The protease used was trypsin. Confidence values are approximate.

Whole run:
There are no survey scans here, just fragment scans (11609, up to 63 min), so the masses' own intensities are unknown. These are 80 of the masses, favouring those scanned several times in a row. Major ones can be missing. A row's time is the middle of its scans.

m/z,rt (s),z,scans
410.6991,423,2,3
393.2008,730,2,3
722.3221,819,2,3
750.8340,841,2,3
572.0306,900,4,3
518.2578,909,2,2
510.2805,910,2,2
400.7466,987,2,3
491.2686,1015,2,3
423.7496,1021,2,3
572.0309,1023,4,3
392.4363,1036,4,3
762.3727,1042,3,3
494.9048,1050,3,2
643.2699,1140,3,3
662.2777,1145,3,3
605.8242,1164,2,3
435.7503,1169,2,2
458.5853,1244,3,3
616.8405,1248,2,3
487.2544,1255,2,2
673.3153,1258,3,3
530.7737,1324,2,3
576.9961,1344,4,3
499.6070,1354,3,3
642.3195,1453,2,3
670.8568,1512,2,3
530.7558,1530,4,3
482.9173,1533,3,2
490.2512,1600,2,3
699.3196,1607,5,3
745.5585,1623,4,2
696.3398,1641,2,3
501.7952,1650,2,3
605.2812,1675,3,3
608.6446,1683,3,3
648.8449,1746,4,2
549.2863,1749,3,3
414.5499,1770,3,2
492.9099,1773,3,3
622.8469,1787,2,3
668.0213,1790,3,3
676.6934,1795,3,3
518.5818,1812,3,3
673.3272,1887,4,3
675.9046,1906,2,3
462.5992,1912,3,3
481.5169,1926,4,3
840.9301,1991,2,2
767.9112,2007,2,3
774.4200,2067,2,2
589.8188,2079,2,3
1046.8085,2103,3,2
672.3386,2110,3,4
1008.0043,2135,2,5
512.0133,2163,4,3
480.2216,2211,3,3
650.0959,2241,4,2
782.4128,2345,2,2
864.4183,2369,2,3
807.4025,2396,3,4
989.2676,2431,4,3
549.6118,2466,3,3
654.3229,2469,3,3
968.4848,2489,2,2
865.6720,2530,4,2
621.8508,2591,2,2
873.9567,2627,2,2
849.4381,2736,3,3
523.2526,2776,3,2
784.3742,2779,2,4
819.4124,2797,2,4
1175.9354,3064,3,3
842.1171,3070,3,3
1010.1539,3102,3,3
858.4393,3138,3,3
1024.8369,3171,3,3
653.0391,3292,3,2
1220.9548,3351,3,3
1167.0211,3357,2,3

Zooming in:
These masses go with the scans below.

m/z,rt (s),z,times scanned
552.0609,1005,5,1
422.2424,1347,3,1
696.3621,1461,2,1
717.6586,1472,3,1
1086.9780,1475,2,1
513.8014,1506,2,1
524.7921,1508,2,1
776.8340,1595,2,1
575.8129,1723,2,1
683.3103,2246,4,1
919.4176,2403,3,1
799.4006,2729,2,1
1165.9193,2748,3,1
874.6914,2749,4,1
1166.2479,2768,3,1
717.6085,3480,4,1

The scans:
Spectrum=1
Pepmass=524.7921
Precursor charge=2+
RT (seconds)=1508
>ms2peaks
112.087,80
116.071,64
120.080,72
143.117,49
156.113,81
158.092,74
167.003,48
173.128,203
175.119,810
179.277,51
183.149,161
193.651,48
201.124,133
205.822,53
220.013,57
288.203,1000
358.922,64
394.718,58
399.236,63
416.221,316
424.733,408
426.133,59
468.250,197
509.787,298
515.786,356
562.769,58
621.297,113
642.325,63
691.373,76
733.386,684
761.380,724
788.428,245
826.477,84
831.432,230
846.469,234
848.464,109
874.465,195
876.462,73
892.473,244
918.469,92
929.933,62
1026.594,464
Top hit: LSPLAQELR and a sodium ion in place of a proton (+21.982 Da), position not fixed by the fragments, 90%
Matched peaks: 175.119 is y1 +R | 288.203 is y2 +L | 848.464 is y7 | 424.733 is y7++ | 468.250 is y8++ +S | 201.124 is b2 +LS | 761.380 is b7 | 874.465 is b8 +L | 158.092 is y1-NH3 | 621.297 is y5-NH3 | 831.432 is y7-NH3 | 416.221 is y7-NH3++ | 918.469 is y8-NH3 | 173.128 is a2 | 733.386 is a7 | 846.469 is a8 | 515.786 is precursor-H2O++ | 112.087 is immonium R-NH3

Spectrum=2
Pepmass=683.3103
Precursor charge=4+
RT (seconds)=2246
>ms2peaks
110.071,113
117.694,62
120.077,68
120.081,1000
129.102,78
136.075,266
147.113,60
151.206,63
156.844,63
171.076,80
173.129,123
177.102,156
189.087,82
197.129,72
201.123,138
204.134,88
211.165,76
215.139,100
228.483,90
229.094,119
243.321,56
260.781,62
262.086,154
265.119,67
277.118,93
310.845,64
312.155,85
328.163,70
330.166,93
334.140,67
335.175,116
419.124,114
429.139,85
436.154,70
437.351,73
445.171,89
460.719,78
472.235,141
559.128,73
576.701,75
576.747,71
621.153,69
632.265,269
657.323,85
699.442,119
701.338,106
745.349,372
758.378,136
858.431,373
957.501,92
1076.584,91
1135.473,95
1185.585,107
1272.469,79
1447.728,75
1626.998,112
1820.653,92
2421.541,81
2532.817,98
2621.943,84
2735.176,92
Top hit: LSYTC(cam)EEGFEISENNVIIC(cam)HMGK, 99%
Matched peaks: 147.113 is y1 +K | 204.134 is y2 +G | 335.175 is y3 +M | 472.235 is y4 +H | 632.265 is y5 +C(cam) | 745.349 is y6 +I | 858.431 is y7 +I | 957.501 is y8 +V | 1185.585 is y10 +NN | 701.338 is y12++ +SE | 201.123 is b2 +LS | 129.102 is y1-H2O | 173.129 is a2 | 229.094 is int NN | 262.086 is int TC(cam) | 265.119 is int YT | 277.118 is int FE | 312.155 is int EIS-H2O | 328.163 is int NNV | 330.166 is int EIS | 334.140 is int EGF | 419.124 is int C(cam)EE | 429.139 is int C(cam)HM | 445.171 is int SENN | 110.071 is immonium H | 120.081 is immonium F | 136.075 is immonium Y

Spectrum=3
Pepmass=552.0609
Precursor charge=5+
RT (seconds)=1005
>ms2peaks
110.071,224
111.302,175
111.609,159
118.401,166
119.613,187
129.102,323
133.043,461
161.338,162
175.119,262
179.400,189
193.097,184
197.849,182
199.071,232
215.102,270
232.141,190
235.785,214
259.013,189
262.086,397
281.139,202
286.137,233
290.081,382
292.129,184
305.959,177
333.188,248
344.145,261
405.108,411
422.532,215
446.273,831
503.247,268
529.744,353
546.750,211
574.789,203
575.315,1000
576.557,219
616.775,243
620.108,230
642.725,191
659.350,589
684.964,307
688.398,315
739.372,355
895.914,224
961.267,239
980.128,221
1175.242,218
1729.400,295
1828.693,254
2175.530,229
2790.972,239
Top hit: C(cam)EDAESRPAC(cam)DKDKPPPNIELTGR selected as M+1, 85%; alternatively another sequence or form, 15%
Matched peaks: 175.119 is y1 +R | 232.141 is y2 +G | 333.188 is y3 +T | 446.273 is y4 +L | 575.315 is y5 +E | 688.398 is y6 +I | 290.081 is b2 +C(cam)E | 405.108 is b3 +D | 133.043 is a1 | 262.086 is a2

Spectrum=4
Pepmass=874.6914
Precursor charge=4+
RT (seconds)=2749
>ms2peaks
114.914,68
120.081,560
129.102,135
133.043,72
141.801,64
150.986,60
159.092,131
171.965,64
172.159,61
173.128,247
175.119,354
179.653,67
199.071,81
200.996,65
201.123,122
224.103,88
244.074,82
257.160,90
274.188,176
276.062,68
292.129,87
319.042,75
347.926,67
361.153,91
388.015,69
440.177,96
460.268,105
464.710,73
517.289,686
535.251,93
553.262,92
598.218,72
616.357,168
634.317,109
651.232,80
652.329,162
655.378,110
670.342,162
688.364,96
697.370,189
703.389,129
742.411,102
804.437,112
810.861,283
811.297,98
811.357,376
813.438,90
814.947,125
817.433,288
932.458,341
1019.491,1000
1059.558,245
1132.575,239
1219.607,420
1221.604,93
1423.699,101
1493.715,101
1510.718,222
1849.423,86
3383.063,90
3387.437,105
Top hit: ESGPSLVKPSQTLSLTC(cam)TVSGFSLSDNSVGWVR, 90%
Matched peaks: 175.119 is y1 +R | 274.188 is y2 +V | 460.268 is y3 +W | 517.289 is y4 +G | 616.357 is y5 +V | 703.389 is y6 +S | 817.433 is y7 +N | 932.458 is y8 +D | 1019.491 is y9 +S | 1132.575 is y10 +L | 1219.607 is y11 +S | 1423.699 is y13 +GF | 1510.718 is y14 +S | 670.342 is b7 | 813.438 is b16++ | 257.160 is y2-NH3 | 1493.715 is y14-NH3 | 199.071 is b2-H2O | 440.177 is b5-H2O | 553.262 is b6-H2O | 652.329 is b7-H2O | 697.370 is b14-H2O++ | 804.437 is b16-H2O++ | 173.128 is int SL-CO | 201.123 is int SL | 292.129 is int SGF | 361.153 is int C(cam)TV | 120.081 is immonium F | 133.043 is immonium C(cam) | 159.092 is immonium W

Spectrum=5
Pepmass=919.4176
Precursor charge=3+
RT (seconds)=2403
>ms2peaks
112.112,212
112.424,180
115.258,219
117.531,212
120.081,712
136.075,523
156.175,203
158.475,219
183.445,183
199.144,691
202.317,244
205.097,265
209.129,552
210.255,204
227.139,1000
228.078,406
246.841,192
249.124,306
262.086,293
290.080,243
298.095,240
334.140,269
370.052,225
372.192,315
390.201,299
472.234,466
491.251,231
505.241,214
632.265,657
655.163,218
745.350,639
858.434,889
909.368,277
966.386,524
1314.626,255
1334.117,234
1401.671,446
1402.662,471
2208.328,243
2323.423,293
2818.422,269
Relative to scan 2, this peptide measures about 26.02 Da heavier. The peaks in common include that scan's y4, y5, y6 and y7. Moved by the same mass: that scan's b2 to 227.139.
Top hit: (+26)-LSYTC(cam)EEGFEISENNVIIC(cam)HMGK, 90%
Matched peaks: 472.234 is y4 | 632.265 is y5 +C(cam) | 745.350 is y6 +I | 858.434 is y7 +I | 1314.626 is y11 | 1401.671 is y12 +S | 227.139 is b2 +(+26)-LS | 390.201 is b3 +Y | 491.251 is b4 +T | 909.368 is b7 +C(cam)EE | 966.386 is b8 +G | 209.129 is b2-H2O | 372.192 is b3-H2O | 112.112 is a1 | 199.144 is a2 | 205.097 is int GF | 262.086 is int TC(cam) | 290.080 is int C(cam)E | 298.095 is int C(cam)H | 334.140 is int EGF | 120.081 is immonium F | 136.075 is immonium Y

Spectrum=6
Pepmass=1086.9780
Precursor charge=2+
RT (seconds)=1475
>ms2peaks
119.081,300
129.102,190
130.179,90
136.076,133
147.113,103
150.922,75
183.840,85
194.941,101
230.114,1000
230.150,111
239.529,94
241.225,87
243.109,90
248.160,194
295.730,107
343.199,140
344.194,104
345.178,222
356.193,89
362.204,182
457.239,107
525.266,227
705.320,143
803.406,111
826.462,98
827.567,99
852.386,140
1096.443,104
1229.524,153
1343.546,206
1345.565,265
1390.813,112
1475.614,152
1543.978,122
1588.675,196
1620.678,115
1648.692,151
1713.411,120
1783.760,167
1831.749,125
Top hit: TQLNQNEYSQDFSAYNTK and a sodium ion in place of a proton (+21.982 Da), position not fixed by the fragments, 90%
Matched peaks: 147.113 is y1 +K | 248.160 is y2 +T | 362.204 is y3 +N | 525.266 is y4 +Y | 1345.565 is y11 | 230.114 is b2 +TQ | 343.199 is b3 +L | 457.239 is b4 +N | 1343.546 is b11 | 1648.692 is b14 +FSA | 129.102 is y1-H2O | 230.150 is y2-H2O | 344.194 is y3-H2O | 345.178 is y3-NH3 | 243.109 is int NQ | 356.193 is int QLN | 136.076 is immonium Y

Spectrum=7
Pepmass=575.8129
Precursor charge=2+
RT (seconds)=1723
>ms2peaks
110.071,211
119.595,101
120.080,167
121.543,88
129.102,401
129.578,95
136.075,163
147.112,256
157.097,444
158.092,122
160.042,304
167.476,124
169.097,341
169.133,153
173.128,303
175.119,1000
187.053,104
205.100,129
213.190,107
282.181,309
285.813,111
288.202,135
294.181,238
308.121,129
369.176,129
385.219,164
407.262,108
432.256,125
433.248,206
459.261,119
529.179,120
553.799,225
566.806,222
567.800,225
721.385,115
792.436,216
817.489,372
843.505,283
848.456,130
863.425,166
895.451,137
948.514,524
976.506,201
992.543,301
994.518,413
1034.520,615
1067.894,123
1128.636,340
Top hit: VGETLNLNLR with a sodium ion in place of a proton (+21.982 Da) (unlocalised), 30%; alternatively another sequence or form, 70%
Matched peaks: 175.119 is y1 +R | 288.202 is y2 +L | 843.505 is y7 | 157.097 is b2 +VG | 308.121 is b3 +E(na) | 863.425 is b8 | 976.506 is b9 +L | 158.092 is y1-NH3 | 385.219 is y3-NH3 | 1034.520 is y9-NH3 | 129.102 is a2 | 948.514 is a9 | 566.806 is precursor-H2O++

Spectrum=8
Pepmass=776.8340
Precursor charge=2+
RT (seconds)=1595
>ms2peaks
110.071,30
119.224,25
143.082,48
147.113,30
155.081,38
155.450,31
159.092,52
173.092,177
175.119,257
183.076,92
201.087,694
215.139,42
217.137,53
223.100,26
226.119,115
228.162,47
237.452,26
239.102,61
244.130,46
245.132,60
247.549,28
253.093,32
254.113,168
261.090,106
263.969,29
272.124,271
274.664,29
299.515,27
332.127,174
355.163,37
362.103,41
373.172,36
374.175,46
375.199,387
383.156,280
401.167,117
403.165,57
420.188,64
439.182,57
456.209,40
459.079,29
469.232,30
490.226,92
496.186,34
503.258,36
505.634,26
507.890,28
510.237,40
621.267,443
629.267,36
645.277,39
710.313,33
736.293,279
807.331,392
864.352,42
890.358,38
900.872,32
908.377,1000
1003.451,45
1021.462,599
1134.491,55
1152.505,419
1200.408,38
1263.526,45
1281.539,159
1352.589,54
Top hit: EAAEMLTADMDAER, 99%
Matched peaks: 175.119 is y1 +R | 375.199 is y3 +AE | 490.226 is y4 +D | 621.267 is y5 +M | 736.293 is y6 +D | 807.331 is y7 +A | 908.377 is y8 +T | 1021.462 is y9 +L | 1152.505 is y10 +M | 1281.539 is y11 +E | 1352.589 is y12 +A | 201.087 is b2 +EA | 272.124 is b3 +A | 401.167 is b4 +E | 1003.451 is y9-H2O | 1134.491 is y10-H2O | 1263.526 is y11-H2O | 183.076 is b2-H2O | 254.113 is b3-H2O | 383.156 is b4-H2O | 173.092 is a2 | 244.130 is a3 | 373.172 is a4 | 143.082 is int AA | 215.139 is int LT | 217.137 is int ML-CO | 245.132 is int ML | 261.090 is int EM | 332.127 is int AEM | 362.103 is int DMD | 374.175 is int EML | 403.165 is int AAEM

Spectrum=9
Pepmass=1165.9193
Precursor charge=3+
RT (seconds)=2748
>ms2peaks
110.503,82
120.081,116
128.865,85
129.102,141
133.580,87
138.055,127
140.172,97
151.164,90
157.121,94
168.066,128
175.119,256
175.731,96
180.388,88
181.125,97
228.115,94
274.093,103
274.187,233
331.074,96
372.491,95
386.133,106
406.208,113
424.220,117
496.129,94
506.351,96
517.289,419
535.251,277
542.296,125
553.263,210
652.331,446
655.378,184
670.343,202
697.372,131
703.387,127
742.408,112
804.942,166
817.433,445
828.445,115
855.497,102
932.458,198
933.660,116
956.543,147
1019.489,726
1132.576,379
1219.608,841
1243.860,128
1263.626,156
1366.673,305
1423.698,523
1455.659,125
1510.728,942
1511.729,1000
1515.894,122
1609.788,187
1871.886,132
The same neutral mass as scan 4, at another charge and at about the same time. The peaks in common include scan 4's y6, y7, y8, y9, y10, y11, y13 and y14.
Top hit: ESGPSLVKPSQTLSLTC(cam)TVSGFSLSDNSVGWVR, 90%
Matched peaks: 175.119 is y1 +R | 274.187 is y2 +V | 517.289 is y4 +GW | 703.387 is y6 +SV | 817.433 is y7 +N | 932.458 is y8 +D | 1019.489 is y9 +S | 1132.576 is y10 +L | 1219.608 is y11 +S | 1366.673 is y12 +F | 1423.698 is y13 +G | 1510.728 is y14 +S | 1609.788 is y15 +V | 670.343 is b7 | 553.263 is b6-H2O | 652.331 is b7-H2O | 697.372 is b14-H2O++ | 120.081 is immonium F | 1511.729 is y14 M+1

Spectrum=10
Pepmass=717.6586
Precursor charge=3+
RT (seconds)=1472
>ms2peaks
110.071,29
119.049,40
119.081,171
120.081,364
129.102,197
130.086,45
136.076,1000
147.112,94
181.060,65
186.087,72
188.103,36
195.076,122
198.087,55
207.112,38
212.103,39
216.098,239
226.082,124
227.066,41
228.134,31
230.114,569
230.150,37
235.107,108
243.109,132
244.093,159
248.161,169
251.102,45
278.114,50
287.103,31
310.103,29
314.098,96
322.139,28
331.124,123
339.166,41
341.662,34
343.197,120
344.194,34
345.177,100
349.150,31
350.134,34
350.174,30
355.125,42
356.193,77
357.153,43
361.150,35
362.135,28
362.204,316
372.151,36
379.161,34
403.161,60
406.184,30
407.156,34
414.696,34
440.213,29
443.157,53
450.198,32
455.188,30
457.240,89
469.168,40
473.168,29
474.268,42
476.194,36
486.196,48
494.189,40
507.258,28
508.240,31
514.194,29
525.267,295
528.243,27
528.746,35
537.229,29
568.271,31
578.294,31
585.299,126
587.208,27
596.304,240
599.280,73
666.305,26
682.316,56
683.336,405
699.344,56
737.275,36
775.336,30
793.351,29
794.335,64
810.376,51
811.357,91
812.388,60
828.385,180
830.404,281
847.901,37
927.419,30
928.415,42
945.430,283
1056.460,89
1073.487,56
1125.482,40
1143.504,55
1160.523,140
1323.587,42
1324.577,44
Against scan 6, this peptide measures about 21.99 Da lighter. The peaks in common include that scan's b2, b3, b4, y1, y2, y3 and y4. Shifted by that mass: scan 6's y11 to 1323.587.
Top hit: TQLNQNEYSQDFSAYNTK, 99%
Matched peaks: 147.112 is y1 +K | 248.161 is y2 +T | 362.204 is y3 +N | 525.267 is y4 +Y | 596.304 is y5 +A | 683.336 is y6 +S | 830.404 is y7 +F | 945.430 is y8 +D | 1073.487 is y9 +Q | 1160.523 is y10 +S | 1323.587 is y11 +Y | 230.114 is b2 +TQ | 343.197 is b3 +L | 457.240 is b4 +N | 585.299 is b5 +Q | 699.344 is b6 +N | 828.385 is b7 +E | 129.102 is y1-H2O | 130.086 is y1-NH3 | 230.150 is y2-H2O | 344.194 is y3-H2O | 345.177 is y3-NH3 | 507.258 is y4-H2O | 508.240 is y4-NH3 | 578.294 is y5-H2O | 666.305 is y6-NH3 | 812.388 is y7-H2O | 927.419 is y8-H2O | 1056.460 is y9-NH3 | 528.243 is y9-H2O++ | 1143.504 is y10-NH3 | 212.103 is b2-H2O | 440.213 is b4-NH3 | 568.271 is b5-NH3 | 682.316 is b6-NH3 | 810.376 is b7-H2O | 811.357 is b7-NH3 | 188.103 is int SQ-CO | 198.087 is int SQ-H2O | 207.112 is int FS-CO | 216.098 is int SQ | 226.082 is int NE-H2O | 228.134 is int LN | 235.107 is int FS | 243.109 is int NQ | 244.093 is int NE | 251.102 is int YS | 278.114 is int YN | 322.139 is int SAY | 331.124 is int SQD | 349.150 is int AYN | 350.134 is int DFS | 356.193 is int QLN | 357.153 is int NQN | 361.150 is int YSQ-H2O | 372.151 is int QNE | 379.161 is int YSQ | 407.156 is int NEY | 450.198 is int AYNT | 486.196 is int NQNE | 494.189 is int NEYS | 120.081 is immonium F | 136.076 is immonium Y | 528.746 is y9-H2O++ M+1

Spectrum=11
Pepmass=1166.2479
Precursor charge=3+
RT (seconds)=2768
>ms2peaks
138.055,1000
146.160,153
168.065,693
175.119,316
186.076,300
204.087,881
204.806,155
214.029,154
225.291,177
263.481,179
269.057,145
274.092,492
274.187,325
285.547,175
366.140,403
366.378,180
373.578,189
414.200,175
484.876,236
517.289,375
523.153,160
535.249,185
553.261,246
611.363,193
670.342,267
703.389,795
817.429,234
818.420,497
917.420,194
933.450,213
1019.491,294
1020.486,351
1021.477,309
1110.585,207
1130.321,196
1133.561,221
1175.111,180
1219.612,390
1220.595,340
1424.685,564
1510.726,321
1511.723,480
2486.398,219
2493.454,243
Compared with scan 4, this peptide measures about 0.99 Da heavier. Shared peaks include that scan's b7, y1, y2, y4 and y6. Shifted by that mass: that scan's y7 to 818.420, y8 to 933.450, y9 to 1020.486, y10 to 1133.561, y11 to 1220.595.
Top hit: ESGPSLVKPSQTLSLTC(cam)TVSGFSLSDN(deam)SVGWVR, 90%
Matched peaks: 175.119 is y1 +R | 274.187 is y2 +V | 517.289 is y4 +GW | 703.389 is y6 +SV | 818.420 is y7 +N(deam) | 933.450 is y8 +D | 1020.486 is y9 +S | 1133.561 is y10 +L | 1220.595 is y11 +S | 1424.685 is y13 +GF | 1511.723 is y14 +S | 670.342 is b7 | 1110.585 is b11 | 553.261 is b6-H2O | 1510.726 is b30-NH3++ | 414.200 is int PSQT

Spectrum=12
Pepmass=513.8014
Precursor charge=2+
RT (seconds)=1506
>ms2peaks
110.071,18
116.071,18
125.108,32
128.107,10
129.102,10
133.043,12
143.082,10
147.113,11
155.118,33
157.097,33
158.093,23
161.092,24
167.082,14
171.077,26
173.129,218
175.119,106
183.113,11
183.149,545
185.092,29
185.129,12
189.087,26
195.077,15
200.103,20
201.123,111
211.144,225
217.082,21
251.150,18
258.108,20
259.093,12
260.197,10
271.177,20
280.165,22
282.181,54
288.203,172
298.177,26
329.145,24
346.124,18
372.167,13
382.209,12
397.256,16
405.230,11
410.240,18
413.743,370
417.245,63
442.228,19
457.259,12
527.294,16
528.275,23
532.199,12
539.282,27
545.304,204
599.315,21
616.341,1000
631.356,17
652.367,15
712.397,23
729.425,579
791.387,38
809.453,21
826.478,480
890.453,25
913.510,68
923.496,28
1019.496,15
Against scan 1, this peptide measures about 21.98 Da lighter. Recurring here: that scan's b2, y1 and y2. Shifted by that mass, divided by the ion's charge: that scan's y7 to 826.478, y7++ to 413.743, y8++ to 457.259.
Top hit: LSPLAQELR, 99%
Matched peaks: 175.119 is y1 +R | 288.203 is y2 +L | 417.245 is y3 +E | 545.304 is y4 +Q | 616.341 is y5 +A | 729.425 is y6 +L | 826.478 is y7 +P | 413.743 is y7++ | 913.510 is y8 +S | 457.259 is y8++ | 201.123 is b2 +LS | 298.177 is b3 +P | 158.093 is y1-NH3 | 271.177 is y2-NH3 | 527.294 is y4-H2O | 528.275 is y4-NH3 | 599.315 is y5-NH3 | 712.397 is y6-NH3 | 809.453 is y7-NH3 | 405.230 is y7-NH3++ | 183.113 is b2-H2O | 280.165 is b3-H2O | 173.129 is a2 | 157.097 is int SP-CO | 167.082 is int SP-H2O | 183.149 is int PL-CO | 185.092 is int SP | 185.129 is int LA | 200.103 is int AQ | 211.144 is int PL | 258.108 is int QE | 282.181 is int PLA | 329.145 is int AQE | 410.240 is int PLAQ | 442.228 is int LAQE | 539.282 is int PLAQE | 652.367 is int PLAQEL
Probably co-isolated: ISTSEEVC(cam)SFHLK [z=3] - 147.113 is y1 | 260.197 is y2 | 397.256 is y3 | 631.356 is y5 | 791.387 is y6 | 890.453 is y7 | 1019.496 is y8

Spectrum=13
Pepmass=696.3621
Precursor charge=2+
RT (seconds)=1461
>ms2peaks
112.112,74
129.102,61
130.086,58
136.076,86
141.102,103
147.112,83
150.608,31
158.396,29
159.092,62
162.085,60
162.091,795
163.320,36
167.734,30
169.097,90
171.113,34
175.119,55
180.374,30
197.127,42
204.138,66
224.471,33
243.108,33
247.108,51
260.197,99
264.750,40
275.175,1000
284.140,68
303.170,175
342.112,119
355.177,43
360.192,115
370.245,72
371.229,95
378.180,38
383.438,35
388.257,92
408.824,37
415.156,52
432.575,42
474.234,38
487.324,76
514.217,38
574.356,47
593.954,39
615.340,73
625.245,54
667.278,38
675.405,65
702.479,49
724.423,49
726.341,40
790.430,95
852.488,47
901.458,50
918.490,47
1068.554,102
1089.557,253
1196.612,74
Top hit: (+26)-IYGNQDTSVQLK, 85%; alternatively another sequence or form, 15%
Matched peaks: 147.112 is y1 +K | 260.197 is y2 +L | 388.257 is y3 +Q | 487.324 is y4 +V | 574.356 is y5 +S | 675.405 is y6 +T | 790.430 is y7 +D | 918.490 is y8 +Q | 1089.557 is y10 +GN | 303.170 is b2 +(+26)-IY | 360.192 is b3 +G | 474.234 is b4 +N | 129.102 is y1-H2O | 130.086 is y1-NH3 | 370.245 is y3-H2O | 371.229 is y3-NH3 | 901.458 is y8-NH3 | 112.112 is a1 | 275.175 is a2 | 243.108 is int NQ | 415.156 is int GNQD | 136.076 is immonium Y

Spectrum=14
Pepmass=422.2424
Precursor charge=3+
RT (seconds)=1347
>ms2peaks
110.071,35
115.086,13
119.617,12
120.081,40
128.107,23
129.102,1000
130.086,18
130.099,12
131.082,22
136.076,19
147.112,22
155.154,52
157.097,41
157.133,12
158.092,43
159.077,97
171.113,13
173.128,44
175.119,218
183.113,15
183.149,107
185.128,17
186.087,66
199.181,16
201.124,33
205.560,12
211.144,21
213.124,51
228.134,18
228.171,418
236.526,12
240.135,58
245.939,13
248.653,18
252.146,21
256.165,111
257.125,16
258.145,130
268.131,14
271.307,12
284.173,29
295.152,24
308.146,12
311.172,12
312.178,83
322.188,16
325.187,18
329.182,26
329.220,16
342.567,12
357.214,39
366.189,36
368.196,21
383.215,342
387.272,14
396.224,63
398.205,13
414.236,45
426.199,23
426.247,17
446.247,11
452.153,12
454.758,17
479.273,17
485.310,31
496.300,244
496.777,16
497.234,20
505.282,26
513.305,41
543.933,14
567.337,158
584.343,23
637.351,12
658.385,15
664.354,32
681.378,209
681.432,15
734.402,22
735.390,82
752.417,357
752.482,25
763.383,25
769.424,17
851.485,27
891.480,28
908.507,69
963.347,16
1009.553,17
Top hit: (cam)-VVTGVANALAHR, 90%
Matched peaks: 175.119 is y1 +R | 312.178 is y2 +H | 383.215 is y3 +A | 496.300 is y4 +L | 248.653 is y4++ | 567.337 is y5 +A | 284.173 is y5++ | 681.378 is y6 +N | 752.417 is y7 +A | 851.485 is y8 +V | 426.247 is y8++ | 908.507 is y9 +G | 454.758 is y9++ | 1009.553 is y10 +T | 505.282 is y10++ | 157.097 is b1 +(cam)-V | 256.165 is b2 +V | 357.214 is b3 +T | 414.236 is b4 +G | 513.305 is b5 +V | 584.343 is b6 +A | 769.424 is b8 +NA | 158.092 is y1-NH3 | 295.152 is y2-NH3 | 366.189 is y3-NH3 | 479.273 is y4-NH3 | 664.354 is y6-NH3 | 735.390 is y7-NH3 | 368.196 is y7-NH3++ | 891.480 is y9-NH3 | 446.247 is y9-NH3++ | 396.224 is b4-H2O | 129.102 is a1 | 228.171 is a2 | 329.220 is a3 | 485.310 is a5 | 131.082 is int TG-CO | 157.133 is int AL-CO | 159.077 is int TG | 171.113 is int VA | 173.128 is int VT-CO | 183.113 is int VT-H2O | 185.128 is int AL | 186.087 is int AN | 201.124 is int VT | 228.134 is int GVA | 240.135 is int VTG-H2O | 257.125 is int ANA | 258.145 is int VTG | 322.188 is int LAH | 329.182 is int TGVA | 110.071 is immonium H

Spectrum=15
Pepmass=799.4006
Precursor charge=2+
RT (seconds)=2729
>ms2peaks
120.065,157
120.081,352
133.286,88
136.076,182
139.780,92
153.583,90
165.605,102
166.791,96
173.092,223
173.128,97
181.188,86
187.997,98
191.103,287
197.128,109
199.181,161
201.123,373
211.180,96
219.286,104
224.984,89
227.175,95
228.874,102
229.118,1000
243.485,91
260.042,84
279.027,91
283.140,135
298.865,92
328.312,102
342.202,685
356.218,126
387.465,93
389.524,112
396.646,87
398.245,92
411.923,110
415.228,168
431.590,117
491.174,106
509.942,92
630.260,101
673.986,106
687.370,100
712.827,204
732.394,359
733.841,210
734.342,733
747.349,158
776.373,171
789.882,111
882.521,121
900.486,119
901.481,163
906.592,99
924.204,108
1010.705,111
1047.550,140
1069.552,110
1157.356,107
Top hit: VELLYNPAFC(cam)SLAT, 99%
Matched peaks: 120.065 is y1 +T | 191.103 is y2 +A | 229.118 is b2 +VE | 342.202 is b3 +L | 732.394 is b6 +LYN | 900.486 is b8 +PA | 1047.550 is b9 +F | 173.092 is y2-H2O | 201.123 is a2 | 283.140 is int NPA | 356.218 is int ELL | 120.081 is immonium F | 136.076 is immonium Y

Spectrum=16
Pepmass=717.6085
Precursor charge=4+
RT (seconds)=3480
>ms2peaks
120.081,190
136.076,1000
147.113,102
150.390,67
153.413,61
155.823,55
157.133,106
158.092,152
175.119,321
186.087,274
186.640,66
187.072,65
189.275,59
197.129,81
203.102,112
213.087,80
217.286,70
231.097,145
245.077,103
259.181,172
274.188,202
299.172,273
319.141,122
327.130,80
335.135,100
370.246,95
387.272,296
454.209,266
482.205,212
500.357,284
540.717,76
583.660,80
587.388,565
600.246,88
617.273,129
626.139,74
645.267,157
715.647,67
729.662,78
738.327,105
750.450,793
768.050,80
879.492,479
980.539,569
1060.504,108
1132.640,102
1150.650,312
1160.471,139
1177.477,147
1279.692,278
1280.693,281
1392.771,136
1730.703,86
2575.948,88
Top hit: YGGGFYSTQDTINAIEGLTEYSLLVR, 99%
Matched peaks: 175.119 is y1 +R | 274.188 is y2 +V | 387.272 is y3 +L | 500.357 is y4 +L | 587.388 is y5 +S | 750.450 is y6 +Y | 879.492 is y7 +E | 980.539 is y8 +T | 1150.650 is y10 +GL | 1279.692 is y11 +E | 1392.771 is y12 +I | 335.135 is b4 | 482.205 is b5 +F | 645.267 is b6 +Y | 1177.477 is b11 | 158.092 is y1-NH3 | 370.246 is y3-NH3 | 1132.640 is y10-H2O | 454.209 is a5 | 617.273 is a6 | 186.087 is int NA | 187.072 is int EG | 203.102 is int TE-CO | 213.087 is int TE-H2O | 231.097 is int TE | 299.172 is int INA | 319.141 is int GGGF | 120.081 is immonium F | 136.076 is immonium Y | 1280.693 is y11 M+1

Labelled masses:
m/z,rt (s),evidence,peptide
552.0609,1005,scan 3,C(cam)EDAESRPAC(cam)DKDKPPPNIELTGR selected as M+1
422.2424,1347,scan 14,(cam)-VVTGVANALAHR
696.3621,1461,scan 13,(+26)-IYGNQDTSVQLK
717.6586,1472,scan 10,TQLNQNEYSQDFSAYNTK
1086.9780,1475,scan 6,"TQLNQNEYSQDFSAYNTK and a sodium ion in place of a proton (+21.982 Da), position not fixed by the fragments"
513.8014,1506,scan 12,LSPLAQELR
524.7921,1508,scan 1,LSPLAQELR with a sodium ion in place of a proton (+21.982 Da) (unlocalised)
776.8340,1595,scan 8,EAAEMLTADMDAER
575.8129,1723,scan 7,VGETLNLNLR with a sodium ion in place of a proton (+21.982 Da); the site is not settled (only a guess)
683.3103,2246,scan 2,LSYTC(cam)EEGFEISENNVIIC(cam)HMGK
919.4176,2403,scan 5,(+26)-LSYTC(cam)EEGFEISENNVIIC(cam)HMGK
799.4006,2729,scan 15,VELLYNPAFC(cam)SLAT
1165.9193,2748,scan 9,ESGPSLVKPSQTLSLTC(cam)TVSGFSLSDNSVGWVR
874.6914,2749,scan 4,ESGPSLVKPSQTLSLTC(cam)TVSGFSLSDNSVGWVR
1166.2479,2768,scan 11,ESGPSLVKPSQTLSLTC(cam)TVSGFSLSDN(deam)SVGWVR
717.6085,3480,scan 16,YGGGFYSTQDTINAIEGLTEYSLLVR